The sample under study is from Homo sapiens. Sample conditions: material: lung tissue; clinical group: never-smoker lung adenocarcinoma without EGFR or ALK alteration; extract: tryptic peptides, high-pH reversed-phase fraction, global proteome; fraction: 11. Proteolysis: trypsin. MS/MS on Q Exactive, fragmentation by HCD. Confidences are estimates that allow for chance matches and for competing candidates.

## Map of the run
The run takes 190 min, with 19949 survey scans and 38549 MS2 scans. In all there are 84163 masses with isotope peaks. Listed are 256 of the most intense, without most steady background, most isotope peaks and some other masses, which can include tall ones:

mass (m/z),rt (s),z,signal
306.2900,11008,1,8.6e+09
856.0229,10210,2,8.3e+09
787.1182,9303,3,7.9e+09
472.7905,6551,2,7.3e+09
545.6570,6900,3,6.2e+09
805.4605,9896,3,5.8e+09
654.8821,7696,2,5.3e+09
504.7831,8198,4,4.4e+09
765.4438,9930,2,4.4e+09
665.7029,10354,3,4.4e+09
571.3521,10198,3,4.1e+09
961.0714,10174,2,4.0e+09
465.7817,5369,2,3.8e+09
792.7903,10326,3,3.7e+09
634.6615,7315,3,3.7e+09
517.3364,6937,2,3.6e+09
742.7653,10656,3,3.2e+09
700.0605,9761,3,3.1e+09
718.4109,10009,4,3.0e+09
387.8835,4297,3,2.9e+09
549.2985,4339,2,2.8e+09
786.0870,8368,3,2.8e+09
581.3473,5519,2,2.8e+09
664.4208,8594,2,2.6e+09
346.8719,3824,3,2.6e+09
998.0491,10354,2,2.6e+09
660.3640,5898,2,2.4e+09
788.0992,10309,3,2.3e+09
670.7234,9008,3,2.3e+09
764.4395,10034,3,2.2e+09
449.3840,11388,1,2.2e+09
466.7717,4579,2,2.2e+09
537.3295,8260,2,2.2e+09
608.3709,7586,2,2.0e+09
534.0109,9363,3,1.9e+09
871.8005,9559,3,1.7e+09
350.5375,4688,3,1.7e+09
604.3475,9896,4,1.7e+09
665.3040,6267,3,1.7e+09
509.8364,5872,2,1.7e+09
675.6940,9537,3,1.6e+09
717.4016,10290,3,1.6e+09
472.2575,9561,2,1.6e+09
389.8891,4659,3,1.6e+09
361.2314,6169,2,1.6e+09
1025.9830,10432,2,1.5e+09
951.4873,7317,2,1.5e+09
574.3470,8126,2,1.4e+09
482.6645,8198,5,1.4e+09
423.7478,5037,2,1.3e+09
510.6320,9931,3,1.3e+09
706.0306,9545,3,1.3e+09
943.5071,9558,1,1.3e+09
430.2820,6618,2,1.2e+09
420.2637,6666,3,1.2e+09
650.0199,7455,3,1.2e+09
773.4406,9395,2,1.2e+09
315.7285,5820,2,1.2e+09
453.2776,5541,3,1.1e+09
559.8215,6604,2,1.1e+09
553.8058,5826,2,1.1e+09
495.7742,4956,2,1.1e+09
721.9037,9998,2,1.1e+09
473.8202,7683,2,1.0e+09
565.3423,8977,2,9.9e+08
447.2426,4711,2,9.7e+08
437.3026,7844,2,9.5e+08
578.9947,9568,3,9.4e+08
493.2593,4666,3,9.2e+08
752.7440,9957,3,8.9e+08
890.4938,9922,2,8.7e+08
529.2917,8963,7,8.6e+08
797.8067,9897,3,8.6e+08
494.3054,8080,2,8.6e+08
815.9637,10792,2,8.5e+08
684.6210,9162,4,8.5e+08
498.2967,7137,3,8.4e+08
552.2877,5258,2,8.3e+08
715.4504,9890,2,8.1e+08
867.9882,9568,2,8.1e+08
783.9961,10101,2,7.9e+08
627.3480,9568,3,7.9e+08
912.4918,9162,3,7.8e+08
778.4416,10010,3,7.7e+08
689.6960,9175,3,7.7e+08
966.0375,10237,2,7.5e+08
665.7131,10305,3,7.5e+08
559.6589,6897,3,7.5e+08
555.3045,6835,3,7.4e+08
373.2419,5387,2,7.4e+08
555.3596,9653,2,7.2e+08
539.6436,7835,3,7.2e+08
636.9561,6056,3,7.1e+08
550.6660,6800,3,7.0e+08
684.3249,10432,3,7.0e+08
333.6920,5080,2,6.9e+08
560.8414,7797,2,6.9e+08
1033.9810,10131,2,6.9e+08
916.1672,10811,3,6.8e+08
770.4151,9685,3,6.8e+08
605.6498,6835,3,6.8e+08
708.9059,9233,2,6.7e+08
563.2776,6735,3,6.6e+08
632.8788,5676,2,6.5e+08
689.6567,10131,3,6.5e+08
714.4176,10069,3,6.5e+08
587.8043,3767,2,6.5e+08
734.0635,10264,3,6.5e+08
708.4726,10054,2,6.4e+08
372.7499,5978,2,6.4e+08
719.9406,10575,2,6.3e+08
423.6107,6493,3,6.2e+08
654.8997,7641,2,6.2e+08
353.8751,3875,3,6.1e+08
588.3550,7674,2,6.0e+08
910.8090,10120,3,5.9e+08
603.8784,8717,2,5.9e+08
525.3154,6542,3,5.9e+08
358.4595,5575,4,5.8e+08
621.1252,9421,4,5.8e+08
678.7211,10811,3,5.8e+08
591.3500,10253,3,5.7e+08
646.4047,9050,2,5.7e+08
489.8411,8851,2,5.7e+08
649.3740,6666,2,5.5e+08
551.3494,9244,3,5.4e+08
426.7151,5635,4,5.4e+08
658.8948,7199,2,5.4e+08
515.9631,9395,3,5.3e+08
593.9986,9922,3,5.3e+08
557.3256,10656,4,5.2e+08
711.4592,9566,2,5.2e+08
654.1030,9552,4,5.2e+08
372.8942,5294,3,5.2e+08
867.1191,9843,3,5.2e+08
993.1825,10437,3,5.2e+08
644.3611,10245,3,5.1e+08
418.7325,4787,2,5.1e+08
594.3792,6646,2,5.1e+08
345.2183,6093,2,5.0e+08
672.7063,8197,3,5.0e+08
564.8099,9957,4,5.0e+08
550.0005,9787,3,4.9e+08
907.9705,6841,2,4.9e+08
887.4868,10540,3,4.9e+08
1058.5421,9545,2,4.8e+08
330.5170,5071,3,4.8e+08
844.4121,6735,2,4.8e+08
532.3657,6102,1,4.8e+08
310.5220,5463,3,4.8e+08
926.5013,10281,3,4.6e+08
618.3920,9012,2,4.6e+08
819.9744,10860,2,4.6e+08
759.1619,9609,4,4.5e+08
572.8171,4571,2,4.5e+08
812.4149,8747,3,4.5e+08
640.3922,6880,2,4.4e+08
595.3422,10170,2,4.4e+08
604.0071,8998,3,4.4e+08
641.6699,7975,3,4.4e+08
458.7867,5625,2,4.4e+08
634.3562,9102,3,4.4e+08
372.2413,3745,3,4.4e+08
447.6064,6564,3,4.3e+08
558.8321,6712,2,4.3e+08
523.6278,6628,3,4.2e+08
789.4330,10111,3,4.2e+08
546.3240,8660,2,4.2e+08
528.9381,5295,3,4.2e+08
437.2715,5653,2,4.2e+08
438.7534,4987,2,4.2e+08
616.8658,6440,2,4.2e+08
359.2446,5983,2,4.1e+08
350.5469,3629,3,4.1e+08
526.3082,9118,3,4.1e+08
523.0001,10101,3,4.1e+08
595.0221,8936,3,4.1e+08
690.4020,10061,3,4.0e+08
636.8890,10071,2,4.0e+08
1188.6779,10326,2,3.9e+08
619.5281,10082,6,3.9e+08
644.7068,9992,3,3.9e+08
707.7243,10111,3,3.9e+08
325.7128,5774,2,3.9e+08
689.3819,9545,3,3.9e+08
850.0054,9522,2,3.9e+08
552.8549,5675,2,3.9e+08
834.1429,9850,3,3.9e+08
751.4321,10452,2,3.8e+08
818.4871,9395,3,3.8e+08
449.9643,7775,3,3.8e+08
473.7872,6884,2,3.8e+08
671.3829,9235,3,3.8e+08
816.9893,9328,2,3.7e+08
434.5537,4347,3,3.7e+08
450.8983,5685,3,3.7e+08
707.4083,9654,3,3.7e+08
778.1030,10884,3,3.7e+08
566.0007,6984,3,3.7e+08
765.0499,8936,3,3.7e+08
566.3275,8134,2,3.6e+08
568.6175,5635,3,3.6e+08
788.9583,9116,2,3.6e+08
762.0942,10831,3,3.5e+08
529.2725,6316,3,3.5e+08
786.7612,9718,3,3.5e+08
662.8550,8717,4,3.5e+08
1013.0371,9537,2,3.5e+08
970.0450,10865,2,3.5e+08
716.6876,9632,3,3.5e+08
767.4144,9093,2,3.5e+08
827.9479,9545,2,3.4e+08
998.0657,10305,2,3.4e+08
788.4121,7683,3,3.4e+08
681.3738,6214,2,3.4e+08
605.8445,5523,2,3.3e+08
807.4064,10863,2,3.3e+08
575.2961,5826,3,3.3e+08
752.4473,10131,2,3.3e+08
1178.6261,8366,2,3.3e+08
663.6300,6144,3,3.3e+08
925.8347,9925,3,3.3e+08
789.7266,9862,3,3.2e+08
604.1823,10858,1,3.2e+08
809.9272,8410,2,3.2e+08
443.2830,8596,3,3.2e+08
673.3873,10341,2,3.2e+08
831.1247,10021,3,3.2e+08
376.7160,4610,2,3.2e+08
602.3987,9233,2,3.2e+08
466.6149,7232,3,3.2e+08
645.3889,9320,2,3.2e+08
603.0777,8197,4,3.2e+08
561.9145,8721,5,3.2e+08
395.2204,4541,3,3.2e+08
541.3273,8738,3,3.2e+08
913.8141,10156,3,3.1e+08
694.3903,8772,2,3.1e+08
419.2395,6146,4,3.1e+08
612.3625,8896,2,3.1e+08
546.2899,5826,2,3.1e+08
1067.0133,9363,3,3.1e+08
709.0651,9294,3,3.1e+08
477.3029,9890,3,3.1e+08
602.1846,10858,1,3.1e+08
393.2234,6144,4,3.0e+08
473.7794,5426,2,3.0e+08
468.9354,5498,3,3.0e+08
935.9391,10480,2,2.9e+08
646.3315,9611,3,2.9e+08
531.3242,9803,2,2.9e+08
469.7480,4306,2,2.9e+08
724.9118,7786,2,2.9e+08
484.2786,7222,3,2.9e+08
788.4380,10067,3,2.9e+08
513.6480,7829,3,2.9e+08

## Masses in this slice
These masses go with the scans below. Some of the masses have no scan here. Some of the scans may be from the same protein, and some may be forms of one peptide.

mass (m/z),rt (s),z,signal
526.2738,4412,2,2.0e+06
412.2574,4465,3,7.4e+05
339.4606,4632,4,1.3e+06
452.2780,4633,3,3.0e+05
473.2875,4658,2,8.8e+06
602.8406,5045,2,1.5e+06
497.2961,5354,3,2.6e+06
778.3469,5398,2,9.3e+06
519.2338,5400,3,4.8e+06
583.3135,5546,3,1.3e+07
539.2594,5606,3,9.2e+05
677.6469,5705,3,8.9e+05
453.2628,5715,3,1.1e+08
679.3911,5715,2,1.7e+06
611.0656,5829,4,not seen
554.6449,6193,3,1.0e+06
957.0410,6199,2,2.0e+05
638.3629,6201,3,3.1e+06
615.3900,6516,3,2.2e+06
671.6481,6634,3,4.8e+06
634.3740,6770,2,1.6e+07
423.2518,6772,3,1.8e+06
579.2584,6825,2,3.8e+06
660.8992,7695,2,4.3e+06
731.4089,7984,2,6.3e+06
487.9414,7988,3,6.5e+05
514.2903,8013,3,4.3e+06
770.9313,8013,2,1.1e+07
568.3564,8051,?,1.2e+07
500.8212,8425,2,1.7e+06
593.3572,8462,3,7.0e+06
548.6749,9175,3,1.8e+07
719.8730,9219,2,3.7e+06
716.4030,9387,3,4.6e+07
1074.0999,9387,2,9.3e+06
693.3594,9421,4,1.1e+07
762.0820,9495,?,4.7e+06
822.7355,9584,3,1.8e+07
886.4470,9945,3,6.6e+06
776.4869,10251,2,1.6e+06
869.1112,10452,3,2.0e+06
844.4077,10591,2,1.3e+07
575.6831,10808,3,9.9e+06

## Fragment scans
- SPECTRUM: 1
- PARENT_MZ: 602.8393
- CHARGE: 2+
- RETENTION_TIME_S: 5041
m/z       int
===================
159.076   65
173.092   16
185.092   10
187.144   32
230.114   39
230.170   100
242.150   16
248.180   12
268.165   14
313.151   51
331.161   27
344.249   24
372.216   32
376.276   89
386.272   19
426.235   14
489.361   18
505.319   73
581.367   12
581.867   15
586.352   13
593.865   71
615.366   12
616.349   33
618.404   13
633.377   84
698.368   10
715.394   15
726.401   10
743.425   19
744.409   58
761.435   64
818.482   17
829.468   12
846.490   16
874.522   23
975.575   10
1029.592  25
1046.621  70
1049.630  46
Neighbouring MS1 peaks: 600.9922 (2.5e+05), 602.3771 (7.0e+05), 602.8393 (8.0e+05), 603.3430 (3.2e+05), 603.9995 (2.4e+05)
Shortlist:
  SAATLQQEK(+229.16), probability 99%
Peak identities: 159.076 = b2, 173.092 = internal AT, 230.114 = b3, 230.170 = intact tag, 242.150 = internal LQ, 313.151 = b4-H2O, 331.161 = b4, 372.216 = y4-H2O++, 376.276 = y1, 426.235 = b5-H2O, 505.319 = y2, 615.366 = y3-H2O, 616.349 = y3-NH3, 633.377 = y3, 743.425 = y4-H2O, 744.409 = y4-NH3, 761.435 = y4, 874.522 = y5, 975.575 = y6

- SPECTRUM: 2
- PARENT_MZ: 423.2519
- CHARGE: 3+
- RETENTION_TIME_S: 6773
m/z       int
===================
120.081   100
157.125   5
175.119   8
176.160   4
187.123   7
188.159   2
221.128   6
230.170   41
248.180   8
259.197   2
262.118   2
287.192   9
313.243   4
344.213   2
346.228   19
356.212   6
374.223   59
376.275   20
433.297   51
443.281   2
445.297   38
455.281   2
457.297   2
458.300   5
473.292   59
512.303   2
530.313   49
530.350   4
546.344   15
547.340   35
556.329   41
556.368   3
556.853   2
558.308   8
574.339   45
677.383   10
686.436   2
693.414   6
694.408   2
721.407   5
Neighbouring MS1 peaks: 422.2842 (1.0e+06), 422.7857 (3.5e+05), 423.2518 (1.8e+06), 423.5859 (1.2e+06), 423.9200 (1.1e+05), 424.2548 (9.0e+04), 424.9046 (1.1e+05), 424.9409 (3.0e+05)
Shortlist:
  (+229.16)-GSVTFNGK(+229.16), probability 99%
Peak identities: 120.081 = imm(F), 230.170 = intact tag, 259.197 = a1, 262.118 = internal FN, 287.192 = b1, 346.228 = a2, 356.212 = b2-H2O, 374.223 = b2, 376.275 = y1, 433.297 = y2, 445.297 = a3, 455.281 = b3-H2O, 473.292 = b3, 530.313 = y3-NH3, 546.344 = a4, 547.340 = y3, 556.329 = b4-H2O, 574.339 = b4, 677.383 = y4-NH3, 693.414 = a5, 694.408 = y4, 721.407 = b5

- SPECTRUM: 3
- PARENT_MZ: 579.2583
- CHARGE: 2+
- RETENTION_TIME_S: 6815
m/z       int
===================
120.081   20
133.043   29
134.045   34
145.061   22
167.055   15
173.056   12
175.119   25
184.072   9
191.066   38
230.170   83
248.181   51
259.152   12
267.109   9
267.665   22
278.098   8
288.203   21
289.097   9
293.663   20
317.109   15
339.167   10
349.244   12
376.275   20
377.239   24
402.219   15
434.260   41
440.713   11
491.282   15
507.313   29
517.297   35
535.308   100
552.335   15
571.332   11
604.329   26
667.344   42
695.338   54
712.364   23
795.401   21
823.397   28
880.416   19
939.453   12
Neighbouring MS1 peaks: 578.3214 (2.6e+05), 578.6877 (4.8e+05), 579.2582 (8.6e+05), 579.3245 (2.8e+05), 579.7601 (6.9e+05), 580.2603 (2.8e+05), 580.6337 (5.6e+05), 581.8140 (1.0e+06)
Shortlist:
  (+229.16)-FGTC(+57.02)QGSGD, probability 99%
Peak identities: 120.081 = imm(F), 133.043 = imm(C(cam)), 134.045 = y1, 145.061 = internal GS, 173.056 = y2-H2O, 191.066 = y2, 230.170 = intact tag, 278.098 = y3, 289.097 = internal C(+57.02)Q, 317.109 = y4-H2O, 349.244 = a1, 377.239 = b1, 434.260 = b2, 507.313 = a3, 517.297 = b3-H2O, 535.308 = b3, 667.344 = a4, 695.338 = b4, 795.401 = a5, 823.397 = b5, 880.416 = b6

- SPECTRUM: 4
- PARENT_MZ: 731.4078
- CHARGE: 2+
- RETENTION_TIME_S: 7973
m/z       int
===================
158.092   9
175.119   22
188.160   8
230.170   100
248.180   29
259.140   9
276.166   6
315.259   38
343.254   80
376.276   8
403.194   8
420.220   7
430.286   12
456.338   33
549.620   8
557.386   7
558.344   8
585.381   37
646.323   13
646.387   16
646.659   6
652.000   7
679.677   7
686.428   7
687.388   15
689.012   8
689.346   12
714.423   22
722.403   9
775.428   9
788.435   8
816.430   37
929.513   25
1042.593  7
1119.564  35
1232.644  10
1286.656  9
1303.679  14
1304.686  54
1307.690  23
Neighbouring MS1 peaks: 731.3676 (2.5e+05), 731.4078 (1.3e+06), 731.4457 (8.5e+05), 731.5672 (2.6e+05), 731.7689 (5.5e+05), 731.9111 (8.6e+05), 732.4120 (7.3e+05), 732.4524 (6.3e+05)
Shortlist:
  (+229.16)-LSQEEILGSTR, probability 99%
Peak identities: 158.092 = y1-NH3, 175.119 = y1, 230.170 = intact tag, 259.140 = y2-NH3, 276.166 = y2, 315.259 = a1, 343.254 = b1, 403.194 = y4-NH3, 420.220 = y4, 430.286 = b2, 558.344 = b3, 646.387 = y6, 687.388 = b4, 722.403 = precursor-H2O++, 775.428 = y7, 788.435 = a5, 816.430 = b5, 929.513 = b6, 1042.593 = b7, 1119.564 = y10

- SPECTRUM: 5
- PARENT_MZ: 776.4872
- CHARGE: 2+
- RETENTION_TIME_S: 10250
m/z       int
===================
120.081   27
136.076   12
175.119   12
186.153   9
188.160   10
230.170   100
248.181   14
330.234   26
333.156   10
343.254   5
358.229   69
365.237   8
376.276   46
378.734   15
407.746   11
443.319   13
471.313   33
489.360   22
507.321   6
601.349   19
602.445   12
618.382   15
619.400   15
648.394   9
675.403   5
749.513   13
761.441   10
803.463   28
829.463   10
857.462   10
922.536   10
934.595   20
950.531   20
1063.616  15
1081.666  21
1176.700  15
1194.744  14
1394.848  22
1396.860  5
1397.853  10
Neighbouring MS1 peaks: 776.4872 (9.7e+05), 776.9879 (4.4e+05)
Shortlist:
  (+229.16)-QLFGQFLLK(+229.16), probability 99%
Peak identities: 120.081 = imm(F), 230.170 = intact tag, 330.234 = a1, 333.156 = internal FGQ, 358.229 = b1, 376.276 = y1, 443.319 = a2, 471.313 = b2, 489.360 = y2, 602.445 = y3, 618.382 = b3, 675.403 = b4, 749.513 = y4, 803.463 = b5, 922.536 = a6, 934.595 = y6, 950.531 = b6, 1063.616 = b7, 1081.666 = y7, 1176.700 = b8, 1194.744 = y8

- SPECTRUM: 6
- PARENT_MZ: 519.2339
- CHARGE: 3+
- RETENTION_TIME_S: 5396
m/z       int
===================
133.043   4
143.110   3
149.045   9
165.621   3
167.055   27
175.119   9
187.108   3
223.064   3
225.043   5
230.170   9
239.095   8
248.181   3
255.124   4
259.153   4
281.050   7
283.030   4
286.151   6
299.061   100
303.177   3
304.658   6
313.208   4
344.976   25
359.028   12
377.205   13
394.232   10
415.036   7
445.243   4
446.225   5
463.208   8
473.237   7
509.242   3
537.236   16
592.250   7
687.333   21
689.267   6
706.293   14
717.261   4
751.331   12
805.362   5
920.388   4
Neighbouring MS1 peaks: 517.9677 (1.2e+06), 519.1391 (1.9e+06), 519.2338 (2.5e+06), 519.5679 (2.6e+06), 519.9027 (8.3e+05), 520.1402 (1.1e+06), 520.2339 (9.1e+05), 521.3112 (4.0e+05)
Shortlist:
  (+229.16)-M(+15.99)C(+57.02)VDVNEC(+57.02)QR, probability 99%
Peak identities: 133.043 = imm(C(cam)), 175.119 = y1, 230.170 = intact tag, 286.151 = y2-NH3, 303.177 = y2, 377.205 = b1, 463.208 = y3, 473.237 = b2-CH4SO, 509.242 = a2, 537.236 = b2, 592.250 = y4, 687.333 = b4-CH4SO, 689.267 = y5-NH3, 706.293 = y5, 751.331 = b4, 805.362 = y6, 920.388 = y7

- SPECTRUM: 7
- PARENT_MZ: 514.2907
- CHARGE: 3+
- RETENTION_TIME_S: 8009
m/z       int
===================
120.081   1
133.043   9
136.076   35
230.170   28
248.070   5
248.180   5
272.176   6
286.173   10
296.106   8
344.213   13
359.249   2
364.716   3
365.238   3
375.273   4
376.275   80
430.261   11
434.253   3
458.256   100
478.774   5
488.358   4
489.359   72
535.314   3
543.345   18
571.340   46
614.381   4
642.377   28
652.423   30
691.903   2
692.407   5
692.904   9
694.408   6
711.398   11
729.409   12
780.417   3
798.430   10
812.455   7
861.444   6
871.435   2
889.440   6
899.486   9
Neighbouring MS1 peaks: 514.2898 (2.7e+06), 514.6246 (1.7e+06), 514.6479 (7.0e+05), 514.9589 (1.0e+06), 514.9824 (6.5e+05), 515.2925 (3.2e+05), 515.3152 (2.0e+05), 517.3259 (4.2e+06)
Shortlist:
  (+229.16)-NNLASC(+57.02)YLK(+229.16), probability 99%
Peak identities: 133.043 = imm(C(cam)), 136.076 = imm(Y), 230.170 = intact tag, 248.070 = internal SC(+57.02), 344.213 = b1, 359.249 = y1-NH3, 376.275 = y1, 430.261 = a2, 458.256 = b2, 489.359 = y2, 543.345 = a3, 571.340 = b3, 614.381 = a4, 642.377 = b4, 652.423 = y3, 711.398 = b5-H2O, 729.409 = b5, 812.455 = y4, 861.444 = a6, 871.435 = b6-H2O, 889.440 = b6, 899.486 = y5

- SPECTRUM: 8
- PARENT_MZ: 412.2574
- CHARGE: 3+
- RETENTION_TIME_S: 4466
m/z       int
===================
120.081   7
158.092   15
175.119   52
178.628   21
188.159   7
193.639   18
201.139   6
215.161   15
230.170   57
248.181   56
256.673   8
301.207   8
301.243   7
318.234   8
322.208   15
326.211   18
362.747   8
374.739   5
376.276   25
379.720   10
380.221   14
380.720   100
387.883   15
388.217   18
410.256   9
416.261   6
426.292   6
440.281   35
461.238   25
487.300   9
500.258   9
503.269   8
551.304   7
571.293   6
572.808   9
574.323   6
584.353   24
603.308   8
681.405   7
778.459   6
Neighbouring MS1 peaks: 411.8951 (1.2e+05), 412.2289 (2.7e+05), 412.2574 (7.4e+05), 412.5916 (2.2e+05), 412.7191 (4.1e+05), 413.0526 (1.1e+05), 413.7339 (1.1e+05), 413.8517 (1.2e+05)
Shortlist:
  (+229.16)-RAPPPAVAAR, probability 99%
Peak identities: 158.092 = y1-NH3, 175.119 = y1, 193.639 = b1++, 230.170 = intact tag, 326.211 = b4++, 374.739 = b5++, 410.256 = b6++, 416.261 = y4, 440.281 = b2-NH3, 487.300 = y5, 584.353 = y6, 681.405 = y7, 778.459 = y8

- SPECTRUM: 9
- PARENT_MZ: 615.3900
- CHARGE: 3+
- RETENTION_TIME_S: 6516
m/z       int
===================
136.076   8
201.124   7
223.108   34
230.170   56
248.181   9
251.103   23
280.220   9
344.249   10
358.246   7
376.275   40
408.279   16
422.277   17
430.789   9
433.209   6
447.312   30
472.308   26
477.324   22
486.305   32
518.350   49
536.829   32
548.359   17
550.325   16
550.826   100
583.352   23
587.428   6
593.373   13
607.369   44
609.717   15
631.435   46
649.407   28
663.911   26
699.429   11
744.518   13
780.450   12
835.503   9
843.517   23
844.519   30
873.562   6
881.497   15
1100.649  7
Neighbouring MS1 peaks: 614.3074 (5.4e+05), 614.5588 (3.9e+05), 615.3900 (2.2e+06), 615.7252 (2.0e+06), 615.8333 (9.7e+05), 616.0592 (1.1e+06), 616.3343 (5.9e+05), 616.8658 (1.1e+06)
Shortlist:
  (+229.16)-K(+229.16)QQQEILAAK(+229.16), probability 99%
Peak identities: 230.170 = intact tag, 358.246 = b2++, 376.275 = y1, 422.277 = b3++, 447.312 = y2, 486.305 = b4++, 518.350 = y3, 550.826 = b5++, 587.428 = b1, 607.369 = b6++, 609.717 = precursor-NH3+++, 631.435 = y4, 663.911 = b7++, 699.429 = b8++, 744.518 = y5, 873.562 = y6, 1100.649 = b5

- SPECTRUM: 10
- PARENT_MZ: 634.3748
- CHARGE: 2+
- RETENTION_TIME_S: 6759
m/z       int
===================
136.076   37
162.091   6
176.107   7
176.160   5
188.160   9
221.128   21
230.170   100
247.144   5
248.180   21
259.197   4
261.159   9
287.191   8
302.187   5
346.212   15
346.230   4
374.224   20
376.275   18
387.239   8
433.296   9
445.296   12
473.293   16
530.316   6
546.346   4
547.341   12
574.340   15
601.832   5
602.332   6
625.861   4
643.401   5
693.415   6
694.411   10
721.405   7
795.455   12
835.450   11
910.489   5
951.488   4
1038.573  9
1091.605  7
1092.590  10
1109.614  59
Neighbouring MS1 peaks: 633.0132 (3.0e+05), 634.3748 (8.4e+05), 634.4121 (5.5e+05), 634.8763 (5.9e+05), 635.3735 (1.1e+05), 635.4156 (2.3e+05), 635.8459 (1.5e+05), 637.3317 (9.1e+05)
The same neutral mass as scan 2, at another charge and at about the same time. The peaks in common include scan 2's b2, b3, b4, b5, y1, y2, y3 and y4.
Shortlist:
  (+229.16)-GSVTFNGK(+229.16), probability 99%
Peak identities: 230.170 = intact tag, 259.197 = a1, 287.191 = b1, 346.230 = a2, 374.224 = b2, 376.275 = y1, 433.296 = y2, 445.296 = a3, 473.293 = b3, 530.316 = y3-NH3, 546.346 = a4, 547.341 = y3, 574.340 = b4, 625.861 = precursor-NH3++, 693.415 = a5, 694.411 = y4, 721.405 = b5, 795.455 = y5, 835.450 = b6

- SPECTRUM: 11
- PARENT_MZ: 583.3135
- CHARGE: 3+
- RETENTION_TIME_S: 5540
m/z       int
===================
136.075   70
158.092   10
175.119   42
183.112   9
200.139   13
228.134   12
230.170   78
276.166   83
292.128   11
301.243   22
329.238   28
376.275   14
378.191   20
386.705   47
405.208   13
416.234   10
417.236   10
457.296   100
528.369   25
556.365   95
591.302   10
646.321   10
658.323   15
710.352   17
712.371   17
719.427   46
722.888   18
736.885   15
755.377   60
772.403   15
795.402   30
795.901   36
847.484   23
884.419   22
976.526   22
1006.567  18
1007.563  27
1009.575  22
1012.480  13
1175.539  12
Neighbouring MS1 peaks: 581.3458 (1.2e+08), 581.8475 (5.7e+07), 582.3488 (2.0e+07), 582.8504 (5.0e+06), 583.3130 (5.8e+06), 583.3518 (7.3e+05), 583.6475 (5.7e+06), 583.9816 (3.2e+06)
Shortlist:
  (+229.16)-VQVYQEPNRETR, probability 99%
Peak identities: 136.075 = imm(Y), 158.092 = y1-NH3, 175.119 = y1, 200.139 = internal QV-CO, 228.134 = internal QV, 230.170 = intact tag, 276.166 = y2, 292.128 = internal YQ, 301.243 = a1, 329.238 = b1, 378.191 = y6-NH3++, 386.705 = y6++, 405.208 = y3, 457.296 = b2, 528.369 = a3, 556.365 = b3, 646.321 = y10++, 658.323 = y5-NH3, 710.352 = y11++, 719.427 = b4, 736.885 = b10++, 755.377 = y6-NH3, 772.403 = y6, 847.484 = b5, 884.419 = y7-NH3, 976.526 = b6, 1012.480 = y8-NH3, 1175.539 = y9-NH3

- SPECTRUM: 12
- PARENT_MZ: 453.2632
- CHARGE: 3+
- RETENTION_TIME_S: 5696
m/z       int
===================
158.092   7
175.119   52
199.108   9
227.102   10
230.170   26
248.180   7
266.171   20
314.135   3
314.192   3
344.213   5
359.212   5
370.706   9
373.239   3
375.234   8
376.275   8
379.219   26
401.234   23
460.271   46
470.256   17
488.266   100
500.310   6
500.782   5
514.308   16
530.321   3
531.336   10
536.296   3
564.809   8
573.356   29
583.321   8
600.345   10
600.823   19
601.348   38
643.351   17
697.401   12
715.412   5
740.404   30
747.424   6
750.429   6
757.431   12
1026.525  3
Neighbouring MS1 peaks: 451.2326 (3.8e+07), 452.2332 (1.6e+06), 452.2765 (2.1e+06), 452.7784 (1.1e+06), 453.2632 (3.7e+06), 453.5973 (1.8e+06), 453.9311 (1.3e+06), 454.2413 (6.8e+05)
Shortlist:
  (+229.16)-GGGSLPESLRR, probability 99%
Peak identities: 158.092 = y1-NH3, 175.119 = y1, 199.108 = internal PE-CO, 227.102 = internal PE, 230.170 = intact tag, 266.171 = y4++, 314.135 = internal PES, 314.192 = y2-NH3, 344.213 = b2, 370.706 = y6-NH3++, 373.239 = a3, 379.219 = y6++, 401.234 = b3, 460.271 = a4, 470.256 = b4-H2O, 488.266 = b4, 514.308 = y4-NH3, 531.336 = y4, 536.296 = y10++, 573.356 = a5, 583.321 = internal PESLR, 601.348 = b5, 643.351 = y5-NH3, 740.404 = y6-NH3, 757.431 = y6

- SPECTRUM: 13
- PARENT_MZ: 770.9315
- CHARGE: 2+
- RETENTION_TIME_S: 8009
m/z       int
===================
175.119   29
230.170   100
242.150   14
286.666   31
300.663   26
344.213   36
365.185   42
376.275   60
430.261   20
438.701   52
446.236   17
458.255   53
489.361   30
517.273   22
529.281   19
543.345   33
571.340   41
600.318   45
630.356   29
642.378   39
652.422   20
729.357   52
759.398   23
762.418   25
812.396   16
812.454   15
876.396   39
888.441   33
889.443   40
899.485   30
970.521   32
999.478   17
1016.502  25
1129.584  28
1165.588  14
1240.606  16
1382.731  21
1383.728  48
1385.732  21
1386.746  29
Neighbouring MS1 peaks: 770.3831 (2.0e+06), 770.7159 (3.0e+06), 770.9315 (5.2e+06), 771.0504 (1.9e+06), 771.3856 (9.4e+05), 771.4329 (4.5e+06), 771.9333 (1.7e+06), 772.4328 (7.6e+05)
The same neutral mass as scan 7, at another charge and at about the same time. Recurring here: scan 7's b3, b4, b6, y1, y2, y3, y4 and y5.
Shortlist:
  (+229.16)-NNLASC(+57.02)YLK(+229.16), probability 99%
Peak identities: 230.170 = intact tag, 344.213 = b1, 376.275 = y1, 430.261 = a2, 458.255 = b2, 489.361 = y2, 543.345 = a3, 571.340 = b3, 642.378 = b4, 652.422 = y3, 762.418 = precursor-NH3++, 812.454 = y4, 889.443 = b6, 899.485 = y5, 970.521 = y6, 1165.588 = b8

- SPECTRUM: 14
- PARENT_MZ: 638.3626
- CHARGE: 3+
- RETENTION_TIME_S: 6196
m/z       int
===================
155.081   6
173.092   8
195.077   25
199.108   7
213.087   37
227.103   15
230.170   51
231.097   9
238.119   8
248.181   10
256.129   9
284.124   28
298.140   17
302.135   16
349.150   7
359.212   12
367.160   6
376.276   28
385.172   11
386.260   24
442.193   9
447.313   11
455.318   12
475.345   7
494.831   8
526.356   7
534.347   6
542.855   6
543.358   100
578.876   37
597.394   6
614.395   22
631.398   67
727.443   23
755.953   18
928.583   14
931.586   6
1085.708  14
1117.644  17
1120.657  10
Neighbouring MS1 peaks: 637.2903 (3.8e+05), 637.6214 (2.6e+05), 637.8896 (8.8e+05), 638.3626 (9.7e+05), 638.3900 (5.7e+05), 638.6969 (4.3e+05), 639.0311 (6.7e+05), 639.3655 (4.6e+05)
Shortlist:
  (+42.01)-STATGPEAAPK(+229.16)PSAK(+229.16), probability 99%
Peak identities: 155.081 = internal GP, 173.092 = internal TA, 199.108 = internal PE-CO, 213.087 = b2-H2O, 227.103 = internal PE, 230.170 = intact tag, 231.097 = b2, 238.119 = internal TGP-H2O, 256.129 = internal TGP, 284.124 = b3-H2O, 298.140 = internal PEA, 302.135 = b3, 376.276 = y1, 385.172 = b4-H2O, 442.193 = b5-H2O, 447.313 = y2, 455.318 = internal PK(+229.16), 494.831 = y5++, 526.356 = internal APK(+229.16), 534.347 = y3, 543.358 = y6++, 578.876 = y7++, 597.394 = internal AAPK(+229.16), 614.395 = y8++, 631.398 = y4, 727.443 = y10++, 755.953 = y11++, 1085.708 = y6

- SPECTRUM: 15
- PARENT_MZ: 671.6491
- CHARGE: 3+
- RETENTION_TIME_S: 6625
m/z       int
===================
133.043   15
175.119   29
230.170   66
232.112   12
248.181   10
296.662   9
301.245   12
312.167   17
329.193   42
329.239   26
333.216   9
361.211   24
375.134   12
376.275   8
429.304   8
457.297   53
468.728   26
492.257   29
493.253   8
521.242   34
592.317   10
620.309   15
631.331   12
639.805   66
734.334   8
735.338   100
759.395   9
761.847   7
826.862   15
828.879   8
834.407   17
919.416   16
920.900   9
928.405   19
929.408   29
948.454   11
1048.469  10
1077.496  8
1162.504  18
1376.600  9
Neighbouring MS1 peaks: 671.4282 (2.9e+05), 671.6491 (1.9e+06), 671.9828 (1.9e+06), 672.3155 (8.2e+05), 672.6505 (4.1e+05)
Shortlist:
  (+229.16)-MC(+57.02)VDVNEC(+57.02)QRYPGR, probability 99%
Peak identities: 133.043 = imm(C(cam)), 175.119 = y1, 230.170 = intact tag, 312.167 = y3-NH3, 329.193 = y3, 333.216 = a1, 361.211 = b1, 375.134 = internal C(+57.02)VD, 468.728 = y7++, 492.257 = y4, 521.242 = b2, 592.317 = a3, 620.309 = b3, 631.331 = y5-NH3, 639.805 = y10++, 735.338 = b4, 759.395 = y6-NH3, 826.862 = y13++, 834.407 = b5, 919.416 = y7-NH3, 948.454 = b6, 1048.469 = y8-NH3, 1077.496 = b7, 1162.504 = y9-NH3, 1376.600 = y11-NH3

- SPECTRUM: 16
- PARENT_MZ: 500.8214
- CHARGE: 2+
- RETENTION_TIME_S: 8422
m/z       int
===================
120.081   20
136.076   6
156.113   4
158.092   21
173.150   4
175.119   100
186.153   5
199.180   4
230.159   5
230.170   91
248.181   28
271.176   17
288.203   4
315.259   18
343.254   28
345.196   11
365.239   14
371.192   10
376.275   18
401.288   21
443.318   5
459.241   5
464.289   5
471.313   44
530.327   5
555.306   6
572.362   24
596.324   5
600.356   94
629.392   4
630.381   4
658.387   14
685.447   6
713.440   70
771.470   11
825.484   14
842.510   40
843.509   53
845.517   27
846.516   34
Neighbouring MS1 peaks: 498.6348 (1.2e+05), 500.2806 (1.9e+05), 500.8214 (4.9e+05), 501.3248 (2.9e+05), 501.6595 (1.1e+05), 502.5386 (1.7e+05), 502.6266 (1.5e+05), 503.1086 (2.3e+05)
Shortlist:
  (+229.16)-LGAELIR, probability 75%
  (+229.16)-IGAELLR, probability 10%
  (+229.16)-IGAELIR, probability 10%
Mass alone cannot separate the I and L versions.
Peak identities (best match): 158.092 = y1-NH3, 175.119 = y1, 230.170 = intact tag, 271.176 = y2-NH3, 288.203 = y2, 315.259 = a1, 343.254 = b1, 371.192 = internal GAEL, 401.288 = y3, 443.318 = a3, 471.313 = b3, 530.327 = y4, 572.362 = a4, 600.356 = b4, 658.387 = y6, 685.447 = a5, 713.440 = b5

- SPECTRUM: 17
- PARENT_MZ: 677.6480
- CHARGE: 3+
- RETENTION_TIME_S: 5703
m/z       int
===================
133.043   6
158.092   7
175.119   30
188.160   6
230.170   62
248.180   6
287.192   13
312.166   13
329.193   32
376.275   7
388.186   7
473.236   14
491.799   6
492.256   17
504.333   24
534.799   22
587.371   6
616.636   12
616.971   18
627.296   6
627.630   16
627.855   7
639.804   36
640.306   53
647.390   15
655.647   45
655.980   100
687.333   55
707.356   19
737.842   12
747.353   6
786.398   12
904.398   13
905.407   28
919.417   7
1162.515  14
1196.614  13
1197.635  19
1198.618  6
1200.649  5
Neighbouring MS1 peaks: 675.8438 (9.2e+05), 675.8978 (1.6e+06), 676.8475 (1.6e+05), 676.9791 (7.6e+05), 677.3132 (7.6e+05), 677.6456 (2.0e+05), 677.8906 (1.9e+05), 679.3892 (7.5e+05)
Shortlist:
  (+229.16)-M(+15.99)C(+57.02)VDVNEC(+57.02)QRYPGR at M+2, probability 85%
Peak identities: 133.043 = imm(C(cam)), 158.092 = y1-NH3, 175.119 = y1, 230.170 = intact tag, 312.166 = y3-NH3, 329.193 = y3, 473.236 = b2-CH4SO, 492.256 = y4, 639.804 = y10++, 640.306 = y10++ 13C, 655.647 = precursor-CH4SO+++, 655.980 = precursor-CH4SO+++ 13C, 687.333 = b4-CH4SO, 737.842 = y12-H2O++, 786.398 = b5-CH4SO, 919.417 = y7-NH3, 1162.515 = y9-NH3

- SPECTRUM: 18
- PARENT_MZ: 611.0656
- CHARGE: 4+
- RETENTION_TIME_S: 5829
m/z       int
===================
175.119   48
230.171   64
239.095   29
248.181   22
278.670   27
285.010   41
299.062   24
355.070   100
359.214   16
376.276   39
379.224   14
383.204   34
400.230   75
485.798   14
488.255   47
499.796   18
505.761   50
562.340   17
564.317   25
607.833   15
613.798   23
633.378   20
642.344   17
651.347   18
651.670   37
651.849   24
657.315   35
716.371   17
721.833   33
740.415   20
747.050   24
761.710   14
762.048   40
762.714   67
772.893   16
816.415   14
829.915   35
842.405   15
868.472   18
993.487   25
Shortlist:
  (+229.16)-EEIRAGLESSEGGGGPERPGAR at M+1, probability 99%
Peak identities: 175.119 = y1, 230.171 = intact tag, 278.670 = y5++, 359.214 = b1, 379.224 = b4++, 383.204 = y4-NH3, 400.230 = y4, 488.255 = b2, 499.796 = b7++, 505.761 = y11++, 564.317 = b8++, 607.833 = b9++, 613.798 = y13++, 642.344 = b10-H2O++, 651.347 = b10++, 651.670 = y20+++, 651.849 = b10++ 13C, 657.315 = y14++, 721.833 = y15++, 740.415 = b4-NH3, 772.893 = b13++, 829.915 = b15++, 842.405 = y18++, 868.472 = b6-NH3, 993.487 = y11-NH3

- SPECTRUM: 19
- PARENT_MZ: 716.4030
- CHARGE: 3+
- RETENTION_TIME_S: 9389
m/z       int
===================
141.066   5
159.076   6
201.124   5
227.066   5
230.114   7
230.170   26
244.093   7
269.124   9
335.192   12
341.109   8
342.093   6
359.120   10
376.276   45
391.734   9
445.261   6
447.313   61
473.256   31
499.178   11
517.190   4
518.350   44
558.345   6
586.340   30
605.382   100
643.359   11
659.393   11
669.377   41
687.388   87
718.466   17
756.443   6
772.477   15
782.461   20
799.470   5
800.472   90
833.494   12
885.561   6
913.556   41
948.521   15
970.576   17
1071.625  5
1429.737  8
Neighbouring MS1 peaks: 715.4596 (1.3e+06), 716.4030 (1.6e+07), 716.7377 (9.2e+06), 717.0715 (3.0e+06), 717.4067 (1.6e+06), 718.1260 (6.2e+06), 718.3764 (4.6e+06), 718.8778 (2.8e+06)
Shortlist:
  (+229.16)-GGELTLLGTQDDISAAK(+229.16), probability 99%
Peak identities: 141.066 = internal GT-H2O, 159.076 = internal GT, 201.124 = internal IS, 230.114 = internal TQ, 230.170 = intact tag, 244.093 = internal QD, 359.120 = internal QDD, 376.276 = y1, 445.261 = a3, 447.313 = y2, 473.256 = b3, 518.350 = y3, 558.345 = a4, 586.340 = b4, 605.382 = y4, 659.393 = a5, 669.377 = b5-H2O, 687.388 = b5, 718.466 = y5, 772.477 = a6, 782.461 = b6-H2O, 800.472 = b6, 833.494 = y6, 885.561 = a7, 913.556 = b7, 948.521 = y7, 970.576 = b8, 1071.625 = b9, 1429.737 = b12

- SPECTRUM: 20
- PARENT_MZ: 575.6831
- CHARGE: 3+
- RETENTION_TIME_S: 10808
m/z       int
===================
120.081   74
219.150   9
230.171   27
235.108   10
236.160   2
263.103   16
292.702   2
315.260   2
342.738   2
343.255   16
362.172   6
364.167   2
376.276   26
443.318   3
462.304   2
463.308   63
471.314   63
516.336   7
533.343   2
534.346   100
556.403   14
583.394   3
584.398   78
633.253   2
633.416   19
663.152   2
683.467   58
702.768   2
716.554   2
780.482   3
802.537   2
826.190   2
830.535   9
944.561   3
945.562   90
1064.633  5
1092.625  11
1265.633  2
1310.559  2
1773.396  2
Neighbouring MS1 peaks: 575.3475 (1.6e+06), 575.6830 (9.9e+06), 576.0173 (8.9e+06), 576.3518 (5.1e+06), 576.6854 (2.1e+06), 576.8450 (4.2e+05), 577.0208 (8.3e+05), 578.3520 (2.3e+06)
Shortlist:
  (+229.16)-LQIVFDFVASK(+229.16), probability 99%
Peak identities: 120.081 = imm(F), 230.171 = intact tag, 235.108 = internal FD-CO, 263.103 = internal FD, 315.260 = a1, 343.255 = b1, 362.172 = internal VFD, 376.276 = y1, 443.318 = a2, 463.308 = y2, 471.314 = b2, 516.336 = y3-H2O, 534.346 = y3, 556.403 = a3, 584.398 = b3, 633.416 = y4, 683.467 = b4, 780.482 = y5, 802.537 = a5, 830.535 = b5, 945.562 = b6, 1064.633 = a7, 1092.625 = b7

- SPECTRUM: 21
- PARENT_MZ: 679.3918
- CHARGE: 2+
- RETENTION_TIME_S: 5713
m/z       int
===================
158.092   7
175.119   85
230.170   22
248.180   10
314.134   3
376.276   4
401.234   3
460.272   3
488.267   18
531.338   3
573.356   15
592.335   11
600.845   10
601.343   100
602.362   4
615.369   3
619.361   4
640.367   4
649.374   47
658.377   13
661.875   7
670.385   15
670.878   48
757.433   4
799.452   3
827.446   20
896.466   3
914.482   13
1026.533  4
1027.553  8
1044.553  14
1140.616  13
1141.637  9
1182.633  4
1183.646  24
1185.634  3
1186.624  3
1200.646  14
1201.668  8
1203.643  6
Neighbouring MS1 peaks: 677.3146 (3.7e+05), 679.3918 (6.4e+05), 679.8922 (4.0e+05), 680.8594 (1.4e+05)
Same neutral mass as scan 12, at another charge and at about the same time. Recurring here: that scan's b3, b4, b5, y1, y4 and y6.
Shortlist:
  (+229.16)-GGGSLPESLRR, probability 99%
Peak identities: 158.092 = y1-NH3, 175.119 = y1, 230.170 = intact tag, 314.134 = internal PES, 401.234 = b3, 460.272 = a4, 488.267 = b4, 531.338 = y4, 573.356 = a5, 592.335 = b10++, 601.343 = b5, 670.385 = precursor-H2O++, 670.878 = precursor-NH3++, 757.433 = y6, 799.452 = a7, 827.446 = b7, 896.466 = b8-H2O, 914.482 = b8, 1027.553 = b9, 1183.646 = b10

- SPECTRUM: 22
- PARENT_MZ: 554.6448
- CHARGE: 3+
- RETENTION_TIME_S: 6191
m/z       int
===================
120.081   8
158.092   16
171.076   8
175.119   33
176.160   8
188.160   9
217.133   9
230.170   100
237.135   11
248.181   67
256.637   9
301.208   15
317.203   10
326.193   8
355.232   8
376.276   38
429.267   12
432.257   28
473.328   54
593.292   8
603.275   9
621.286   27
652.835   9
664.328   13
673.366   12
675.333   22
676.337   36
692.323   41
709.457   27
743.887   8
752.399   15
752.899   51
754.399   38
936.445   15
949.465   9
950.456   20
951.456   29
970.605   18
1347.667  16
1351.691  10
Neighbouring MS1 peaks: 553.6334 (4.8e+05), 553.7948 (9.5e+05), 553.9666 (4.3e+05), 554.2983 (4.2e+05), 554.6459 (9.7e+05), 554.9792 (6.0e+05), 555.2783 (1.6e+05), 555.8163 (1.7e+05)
Shortlist:
  (+229.16)-SGC(+57.02)SAPFPRPK(+229.16), probability 99%
Peak identities: 120.081 = imm(F), 230.170 = intact tag, 317.203 = b1, 355.232 = y4-NH3++, 376.276 = y1, 473.328 = y2, 593.292 = a4, 603.275 = b4-H2O, 621.286 = b4, 664.328 = a5, 673.366 = y10++, 692.323 = b5, 709.457 = y4-NH3, 936.445 = b7, 970.605 = y6

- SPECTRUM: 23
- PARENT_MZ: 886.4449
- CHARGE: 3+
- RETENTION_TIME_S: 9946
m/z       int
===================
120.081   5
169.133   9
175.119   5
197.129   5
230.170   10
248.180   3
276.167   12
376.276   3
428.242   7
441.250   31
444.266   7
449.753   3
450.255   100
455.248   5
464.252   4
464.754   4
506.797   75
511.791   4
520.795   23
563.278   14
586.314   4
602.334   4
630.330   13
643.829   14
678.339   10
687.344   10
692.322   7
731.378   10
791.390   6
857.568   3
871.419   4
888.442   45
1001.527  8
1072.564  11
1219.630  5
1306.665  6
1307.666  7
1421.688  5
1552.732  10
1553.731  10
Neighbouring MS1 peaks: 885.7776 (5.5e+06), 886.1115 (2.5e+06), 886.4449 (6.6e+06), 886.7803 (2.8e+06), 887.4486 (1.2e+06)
Shortlist:
  (+229.16)-VDGETM(+15.99)IIMDSFALPVEGTETR at M+1, probability 95%
Peak identities: 120.081 = imm(F), 175.119 = y1, 230.170 = intact tag, 276.167 = y2, 444.266 = b2, 563.278 = y5, 602.334 = a4, 630.330 = b4, 692.322 = y6, 731.378 = b5, 791.390 = y7, 871.419 = y8-NH3, 888.442 = y8, 1001.527 = y9, 1072.564 = y10, 1219.630 = y11, 1306.665 = y12, 1307.666 = y12 13C, 1421.688 = y13, 1552.732 = y14, 1553.731 = y14 13C

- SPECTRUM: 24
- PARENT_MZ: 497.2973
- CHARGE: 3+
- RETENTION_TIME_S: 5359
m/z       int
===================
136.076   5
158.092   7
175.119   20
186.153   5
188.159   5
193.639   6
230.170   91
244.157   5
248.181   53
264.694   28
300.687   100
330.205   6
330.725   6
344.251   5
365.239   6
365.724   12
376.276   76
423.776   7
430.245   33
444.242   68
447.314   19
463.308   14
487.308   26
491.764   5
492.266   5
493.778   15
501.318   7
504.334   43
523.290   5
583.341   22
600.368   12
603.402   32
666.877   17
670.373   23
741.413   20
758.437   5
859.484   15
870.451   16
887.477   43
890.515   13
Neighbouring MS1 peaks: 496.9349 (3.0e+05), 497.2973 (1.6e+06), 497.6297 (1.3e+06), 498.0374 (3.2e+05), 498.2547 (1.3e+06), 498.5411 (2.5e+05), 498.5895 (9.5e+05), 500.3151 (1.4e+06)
Shortlist:
  (+229.16)-RVDSAEVQK(+229.16), probability 99%
Peak identities: 193.639 = b1++, 230.170 = intact tag, 244.157 = y2-NH3++, 300.687 = b3++, 376.276 = y1, 444.242 = b6++, 487.308 = y2-NH3, 493.778 = b7++, 504.334 = y2, 583.341 = b3-NH3, 600.368 = b3, 603.402 = y3, 670.373 = b4-NH3, 741.413 = b5-NH3, 758.437 = b5, 859.484 = a6, 870.451 = b6-NH3, 887.477 = b6, 890.515 = y6

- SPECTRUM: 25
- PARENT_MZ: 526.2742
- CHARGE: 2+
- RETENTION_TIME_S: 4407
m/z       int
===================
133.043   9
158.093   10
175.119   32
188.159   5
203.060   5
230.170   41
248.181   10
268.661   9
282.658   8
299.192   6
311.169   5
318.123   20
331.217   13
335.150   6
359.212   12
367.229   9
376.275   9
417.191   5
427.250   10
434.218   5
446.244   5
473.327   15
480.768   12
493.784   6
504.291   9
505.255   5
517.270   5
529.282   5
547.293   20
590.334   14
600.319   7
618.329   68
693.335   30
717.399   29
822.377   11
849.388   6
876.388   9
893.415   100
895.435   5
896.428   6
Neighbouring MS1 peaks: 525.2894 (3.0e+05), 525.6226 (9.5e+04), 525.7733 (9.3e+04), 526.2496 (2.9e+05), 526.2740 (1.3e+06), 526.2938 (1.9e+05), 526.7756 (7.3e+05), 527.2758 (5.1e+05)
Shortlist:
  (+229.16)-ESTAVC(+57.02)R, probability 99%
Peak identities: 133.043 = imm(C(cam)), 158.093 = y1-NH3, 175.119 = y1, 230.170 = intact tag, 318.123 = y2-NH3, 331.217 = a1, 335.150 = y2, 359.212 = b1, 417.191 = y3-NH3, 434.218 = y3, 446.244 = b2, 505.255 = y4, 517.270 = precursor-H2O++, 529.282 = b3-H2O, 547.293 = b3, 590.334 = a4, 600.319 = b4-H2O, 618.329 = b4, 693.335 = y6, 717.399 = b5

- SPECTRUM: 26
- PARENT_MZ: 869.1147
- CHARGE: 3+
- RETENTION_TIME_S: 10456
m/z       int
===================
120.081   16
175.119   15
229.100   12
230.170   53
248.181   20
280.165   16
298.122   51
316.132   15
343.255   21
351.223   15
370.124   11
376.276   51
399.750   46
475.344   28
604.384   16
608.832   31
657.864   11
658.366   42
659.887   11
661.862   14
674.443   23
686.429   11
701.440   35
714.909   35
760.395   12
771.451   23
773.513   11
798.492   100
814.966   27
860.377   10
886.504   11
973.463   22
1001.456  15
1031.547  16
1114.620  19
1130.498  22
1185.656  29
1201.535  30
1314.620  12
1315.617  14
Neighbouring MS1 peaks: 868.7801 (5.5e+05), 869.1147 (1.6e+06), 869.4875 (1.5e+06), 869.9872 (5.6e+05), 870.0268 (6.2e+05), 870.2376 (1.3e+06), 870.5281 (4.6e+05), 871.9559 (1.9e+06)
Shortlist:
  (+229.16)-IFLAVANSM(+15.99)AFQNDIFEWSR at M+1, probability 30%
Peak identities: 120.081 = imm(F), 175.119 = y1, 230.170 = intact tag, 343.255 = b1, 674.443 = b4, 773.513 = b5, 1001.456 = y17++

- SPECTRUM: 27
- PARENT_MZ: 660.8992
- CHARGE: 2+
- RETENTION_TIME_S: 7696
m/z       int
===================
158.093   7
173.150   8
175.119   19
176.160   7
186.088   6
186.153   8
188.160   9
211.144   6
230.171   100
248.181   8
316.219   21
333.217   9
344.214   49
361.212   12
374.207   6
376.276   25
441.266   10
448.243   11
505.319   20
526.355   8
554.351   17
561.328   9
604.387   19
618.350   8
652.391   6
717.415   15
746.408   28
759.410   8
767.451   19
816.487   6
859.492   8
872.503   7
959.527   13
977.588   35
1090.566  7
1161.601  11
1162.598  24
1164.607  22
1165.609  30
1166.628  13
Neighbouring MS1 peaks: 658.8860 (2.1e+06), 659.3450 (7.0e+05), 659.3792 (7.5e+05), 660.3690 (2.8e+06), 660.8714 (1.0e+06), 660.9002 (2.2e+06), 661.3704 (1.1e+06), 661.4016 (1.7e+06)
Shortlist:
  (+229.16)-NPLYVEK(+229.16), probability 99%
Peak identities: 230.171 = intact tag, 316.219 = a1, 344.214 = b1, 374.207 = internal PLY, 376.276 = y1, 441.266 = b2, 505.319 = y2, 526.355 = a3, 554.351 = b3, 604.387 = y3, 652.391 = precursor-NH3++, 717.415 = b4, 767.451 = y4, 816.487 = b5, 977.588 = y6

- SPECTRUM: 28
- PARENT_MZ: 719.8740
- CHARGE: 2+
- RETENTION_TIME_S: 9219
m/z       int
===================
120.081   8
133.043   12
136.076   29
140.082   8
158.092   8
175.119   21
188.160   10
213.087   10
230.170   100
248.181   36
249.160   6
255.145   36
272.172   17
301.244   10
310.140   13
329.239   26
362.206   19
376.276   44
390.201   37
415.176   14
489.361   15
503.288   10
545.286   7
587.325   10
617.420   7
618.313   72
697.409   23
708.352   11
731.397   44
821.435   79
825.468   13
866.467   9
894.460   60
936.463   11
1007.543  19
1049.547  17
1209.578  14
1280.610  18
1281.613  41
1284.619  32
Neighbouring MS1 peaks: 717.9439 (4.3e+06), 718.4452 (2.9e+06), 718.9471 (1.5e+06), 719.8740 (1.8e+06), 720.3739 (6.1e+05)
Shortlist:
  (+229.16)-C(+57.02)LDLYLC(+57.02)PR, probability 99%
Peak identities: 133.043 = imm(C(cam)), 136.076 = imm(Y), 158.092 = y1-NH3, 175.119 = y1, 230.170 = intact tag, 255.145 = y2-NH3, 272.172 = y2, 362.206 = a1, 390.201 = b1, 415.176 = y3-NH3, 503.288 = b2, 545.286 = y4, 618.313 = b3, 708.352 = y5, 731.397 = b4, 821.435 = y6, 866.467 = a5, 894.460 = b5, 936.463 = y7, 1007.543 = b6, 1049.547 = y8

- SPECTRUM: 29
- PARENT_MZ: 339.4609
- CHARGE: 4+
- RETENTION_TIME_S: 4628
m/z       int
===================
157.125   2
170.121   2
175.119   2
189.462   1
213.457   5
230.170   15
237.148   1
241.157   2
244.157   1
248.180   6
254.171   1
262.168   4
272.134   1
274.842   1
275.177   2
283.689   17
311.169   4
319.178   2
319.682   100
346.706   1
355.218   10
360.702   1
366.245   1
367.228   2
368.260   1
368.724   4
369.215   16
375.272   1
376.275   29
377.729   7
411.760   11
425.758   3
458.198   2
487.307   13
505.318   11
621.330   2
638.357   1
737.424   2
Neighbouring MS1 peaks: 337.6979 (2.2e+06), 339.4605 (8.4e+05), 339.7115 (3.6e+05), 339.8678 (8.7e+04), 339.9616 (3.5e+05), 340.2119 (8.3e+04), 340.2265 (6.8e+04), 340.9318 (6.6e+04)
Shortlist:
  (+229.16)-HRDVIEK(+229.16), probability 99%
Peak identities: 213.457 = b3+++, 230.170 = intact tag, 244.157 = y2-H2O++, 262.168 = b2++, 272.134 = internal RD, 311.169 = b3-NH3++, 319.682 = b3++, 360.702 = b4-NH3++, 367.228 = b1, 369.215 = b4++, 376.275 = y1, 425.758 = b5++, 487.307 = y2-H2O, 505.318 = y2, 621.330 = b3-NH3, 638.357 = b3, 737.424 = b4

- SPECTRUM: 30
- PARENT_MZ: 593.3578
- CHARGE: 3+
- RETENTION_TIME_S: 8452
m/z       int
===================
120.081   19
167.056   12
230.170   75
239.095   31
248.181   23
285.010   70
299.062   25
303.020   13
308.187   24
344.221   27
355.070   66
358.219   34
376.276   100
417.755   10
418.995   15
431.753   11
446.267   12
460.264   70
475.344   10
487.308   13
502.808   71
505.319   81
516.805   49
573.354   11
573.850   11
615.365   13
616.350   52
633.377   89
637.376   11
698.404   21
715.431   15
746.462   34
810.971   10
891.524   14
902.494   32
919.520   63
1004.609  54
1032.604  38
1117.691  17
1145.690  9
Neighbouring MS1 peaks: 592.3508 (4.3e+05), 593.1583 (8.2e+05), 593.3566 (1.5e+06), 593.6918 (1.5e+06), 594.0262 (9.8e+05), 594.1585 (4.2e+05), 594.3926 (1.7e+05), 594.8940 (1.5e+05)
Shortlist:
  (+229.16)-RLSEFGLIQEK(+229.16), probability 99%
Peak identities: 120.081 = imm(F), 230.170 = intact tag, 308.187 = y3-H2O++, 358.219 = b4++, 376.276 = y1, 431.753 = b5++, 460.264 = b6++, 487.308 = y2-H2O, 505.319 = y2, 516.805 = b7++, 573.354 = b8++, 615.365 = y3-H2O, 616.350 = y3-NH3, 633.377 = y3, 637.376 = b9++, 698.404 = b4-NH3, 715.431 = b4, 746.462 = y4, 891.524 = a6, 902.494 = b6-NH3, 919.520 = b6, 1004.609 = a7, 1032.604 = b7, 1117.691 = a8, 1145.690 = b8

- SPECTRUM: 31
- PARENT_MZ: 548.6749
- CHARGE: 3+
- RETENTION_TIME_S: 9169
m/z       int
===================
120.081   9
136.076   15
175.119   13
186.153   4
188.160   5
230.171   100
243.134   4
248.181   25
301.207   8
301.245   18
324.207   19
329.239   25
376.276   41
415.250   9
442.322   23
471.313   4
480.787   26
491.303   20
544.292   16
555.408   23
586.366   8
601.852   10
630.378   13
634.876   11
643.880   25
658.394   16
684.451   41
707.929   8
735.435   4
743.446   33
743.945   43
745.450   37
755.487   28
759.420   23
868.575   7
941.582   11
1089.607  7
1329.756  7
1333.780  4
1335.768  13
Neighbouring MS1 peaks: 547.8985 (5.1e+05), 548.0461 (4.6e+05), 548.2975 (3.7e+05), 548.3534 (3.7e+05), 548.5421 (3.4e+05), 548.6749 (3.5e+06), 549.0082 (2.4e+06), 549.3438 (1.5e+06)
Shortlist:
  (+229.16)-VLLEAIERDK(+229.16), probability 99%
Peak identities: 230.171 = intact tag, 243.134 = internal LE, 301.245 = a1, 324.207 = y3++, 329.239 = b1, 376.276 = y1, 442.322 = b2, 480.787 = y6++, 491.303 = y2, 555.408 = b3, 601.852 = y8++, 630.378 = y3-NH3, 634.876 = b9++, 658.394 = y9++, 684.451 = b4, 755.487 = b5, 759.420 = y4-NH3, 868.575 = b6, 1089.607 = y7

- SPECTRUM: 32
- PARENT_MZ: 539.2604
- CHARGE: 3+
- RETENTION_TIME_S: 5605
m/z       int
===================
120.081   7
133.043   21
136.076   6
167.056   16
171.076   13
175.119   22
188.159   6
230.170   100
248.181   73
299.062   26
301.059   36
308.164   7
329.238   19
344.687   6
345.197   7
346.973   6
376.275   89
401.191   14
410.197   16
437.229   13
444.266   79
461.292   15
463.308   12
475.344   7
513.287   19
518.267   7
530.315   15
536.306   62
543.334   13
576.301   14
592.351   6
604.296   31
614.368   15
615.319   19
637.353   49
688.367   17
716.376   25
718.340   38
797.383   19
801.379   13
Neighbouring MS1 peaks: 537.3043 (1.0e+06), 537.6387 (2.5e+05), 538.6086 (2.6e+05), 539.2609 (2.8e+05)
Shortlist:
  (+229.16)-VDC(+57.02)NTC(+57.02)TC(+57.02)K(+229.16), probability 99%
Peak identities: 133.043 = imm(C(cam)), 230.170 = intact tag, 329.238 = b1, 376.275 = y1, 444.266 = b2, 536.306 = y2, 576.301 = a3, 604.296 = b3, 637.353 = y3, 718.340 = b4, 797.383 = y4, 801.379 = b5-H2O

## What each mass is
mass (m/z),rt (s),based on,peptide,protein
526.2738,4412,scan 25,(+229.16)-ESTAVC(+57.02)R,FCGBP
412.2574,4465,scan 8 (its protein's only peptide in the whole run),(+229.16)-RAPPPAVAAR,SAMD1 (rests on one peptide)
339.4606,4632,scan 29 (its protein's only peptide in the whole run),(+229.16)-HRDVIEK(+229.16),SCD5 (rests on one peptide)
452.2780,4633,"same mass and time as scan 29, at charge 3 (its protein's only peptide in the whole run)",(+229.16)-HRDVIEK(+229.16),SCD5 (rests on one peptide)
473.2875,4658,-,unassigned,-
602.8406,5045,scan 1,SAATLQQEK(+229.16),FBLN1
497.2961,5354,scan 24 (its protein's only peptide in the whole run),(+229.16)-RVDSAEVQK(+229.16),UBE3B (rests on one peptide)
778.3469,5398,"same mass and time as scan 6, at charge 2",(+229.16)-M(+15.99)C(+57.02)VDVNEC(+57.02)QR,FBLN1
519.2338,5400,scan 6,(+229.16)-M(+15.99)C(+57.02)VDVNEC(+57.02)QR,FBLN1
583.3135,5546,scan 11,(+229.16)-VQVYQEPNRETR,PRPSAP2
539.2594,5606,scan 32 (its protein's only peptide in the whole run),(+229.16)-VDC(+57.02)NTC(+57.02)TC(+57.02)K(+229.16),MUC2 (rests on one peptide)
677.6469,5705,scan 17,(+229.16)-M(+15.99)C(+57.02)VDVNEC(+57.02)QRYPGR at M+2,FBLN1
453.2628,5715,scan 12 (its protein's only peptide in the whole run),(+229.16)-GGGSLPESLRR,GALE (rests on one peptide)
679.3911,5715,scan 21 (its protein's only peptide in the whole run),(+229.16)-GGGSLPESLRR,GALE (rests on one peptide)
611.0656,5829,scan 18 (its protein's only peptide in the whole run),(+229.16)-EEIRAGLESSEGGGGPERPGAR at M+1,SCD5 (rests on one peptide)
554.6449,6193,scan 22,(+229.16)-SGC(+57.02)SAPFPRPK(+229.16),JCAD
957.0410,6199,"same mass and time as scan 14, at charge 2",(+42.01)-STATGPEAAPK(+229.16)PSAK(+229.16),EPS8L1
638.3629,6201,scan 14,(+42.01)-STATGPEAAPK(+229.16)PSAK(+229.16),EPS8L1
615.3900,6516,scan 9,(+229.16)-K(+229.16)QQQEILAAK(+229.16),COPS5
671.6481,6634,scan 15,(+229.16)-MC(+57.02)VDVNEC(+57.02)QRYPGR,FBLN1
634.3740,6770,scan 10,(+229.16)-GSVTFNGK(+229.16),FCGBP
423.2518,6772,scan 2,(+229.16)-GSVTFNGK(+229.16),FCGBP
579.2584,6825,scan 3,(+229.16)-FGTC(+57.02)QGSGD,FCGBP
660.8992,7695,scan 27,(+229.16)-NPLYVEK(+229.16),MTMR12
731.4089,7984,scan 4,(+229.16)-LSQEEILGSTR,KLC4
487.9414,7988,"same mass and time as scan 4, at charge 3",(+229.16)-LSQEEILGSTR,KLC4
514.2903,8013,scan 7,(+229.16)-NNLASC(+57.02)YLK(+229.16),KLC4 (or a close relative)
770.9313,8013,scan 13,(+229.16)-NNLASC(+57.02)YLK(+229.16),KLC4 (or a close relative)
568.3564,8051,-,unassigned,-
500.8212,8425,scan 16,(+229.16)-LGAELIR (I or L uncertain),EPS8L1 (or a close relative)
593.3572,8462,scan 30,(+229.16)-RLSEFGLIQEK(+229.16),ACAD9
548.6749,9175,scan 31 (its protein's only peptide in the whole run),(+229.16)-VLLEAIERDK(+229.16),PRPF39 (rests on one peptide)
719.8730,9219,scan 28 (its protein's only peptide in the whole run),(+229.16)-C(+57.02)LDLYLC(+57.02)PR,BOP1 (rests on one peptide)
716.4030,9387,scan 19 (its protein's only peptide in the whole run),(+229.16)-GGELTLLGTQDDISAAK(+229.16),DTX3L (rests on one peptide)
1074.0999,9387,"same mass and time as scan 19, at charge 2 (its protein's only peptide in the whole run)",(+229.16)-GGELTLLGTQDDISAAK(+229.16),DTX3L (rests on one peptide)
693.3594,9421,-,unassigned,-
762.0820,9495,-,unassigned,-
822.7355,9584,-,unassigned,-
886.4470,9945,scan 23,(+229.16)-VDGETM(+15.99)IIMDSFALPVEGTETR at M+1,COPS5
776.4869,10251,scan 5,(+229.16)-QLFGQFLLK(+229.16),JCAD
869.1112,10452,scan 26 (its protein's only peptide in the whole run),(+229.16)-IFLAVANSM(+15.99)AFQNDIFEWSR at M+1 (only a guess),"SCD5, if the peptide is right (rests on one peptide)"
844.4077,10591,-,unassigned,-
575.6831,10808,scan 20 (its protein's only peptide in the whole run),(+229.16)-LQIVFDFVASK(+229.16),FAF1 (rests on one peptide)

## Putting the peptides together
- Scans 1, 6, 15 and 17: 3 peptides of Fibulin-1 (FBLN1, P23142). These scans cover residues 396-409 and 563-571 of its 703 residues.
- Scans 2, 3, 10 and 25: 3 peptides of IgGFc-binding protein (FCGBP, Q9Y6R7). These scans cover residues 176-183, 467-473 and 861-869 of its 5405 residues.
- Scans 4, 7 and 13: 2 peptides of Kinesin light chain 4 (KLC4, Q9NSK0). These scans cover residues 17-27 and 383-391 of its 619 residues. 1 of the peptides could also come from a close relative.
- Scans 5 and 22: 2 peptides of Junctional cadherin 5-associated protein (JCAD, Q9P266). These scans cover residues 278-288 and 814-822 of its 1359 residues.
- Scans 9 and 23: 2 peptides of COP9 signalosome complex subunit 5 (COPS5, Q92905). These scans cover residues 34-43 and 85-106 of its 334 residues.
- Scans 14 and 16: 2 peptides of Epidermal growth factor receptor kinase substrate 8-like protein 1 (EPS8L1, Q8TE68). These scans cover residues 2-16 and 142-148 of its 723 residues. 1 of the peptides could also come from a close relative.
- Scans 18 and 29: 2 peptides of Stearoyl-CoA desaturase 5 (SCD5, Q86SK9). These scans cover residues 18-39 and 164-170 of its 330 residues. Scan 26 may belong here too.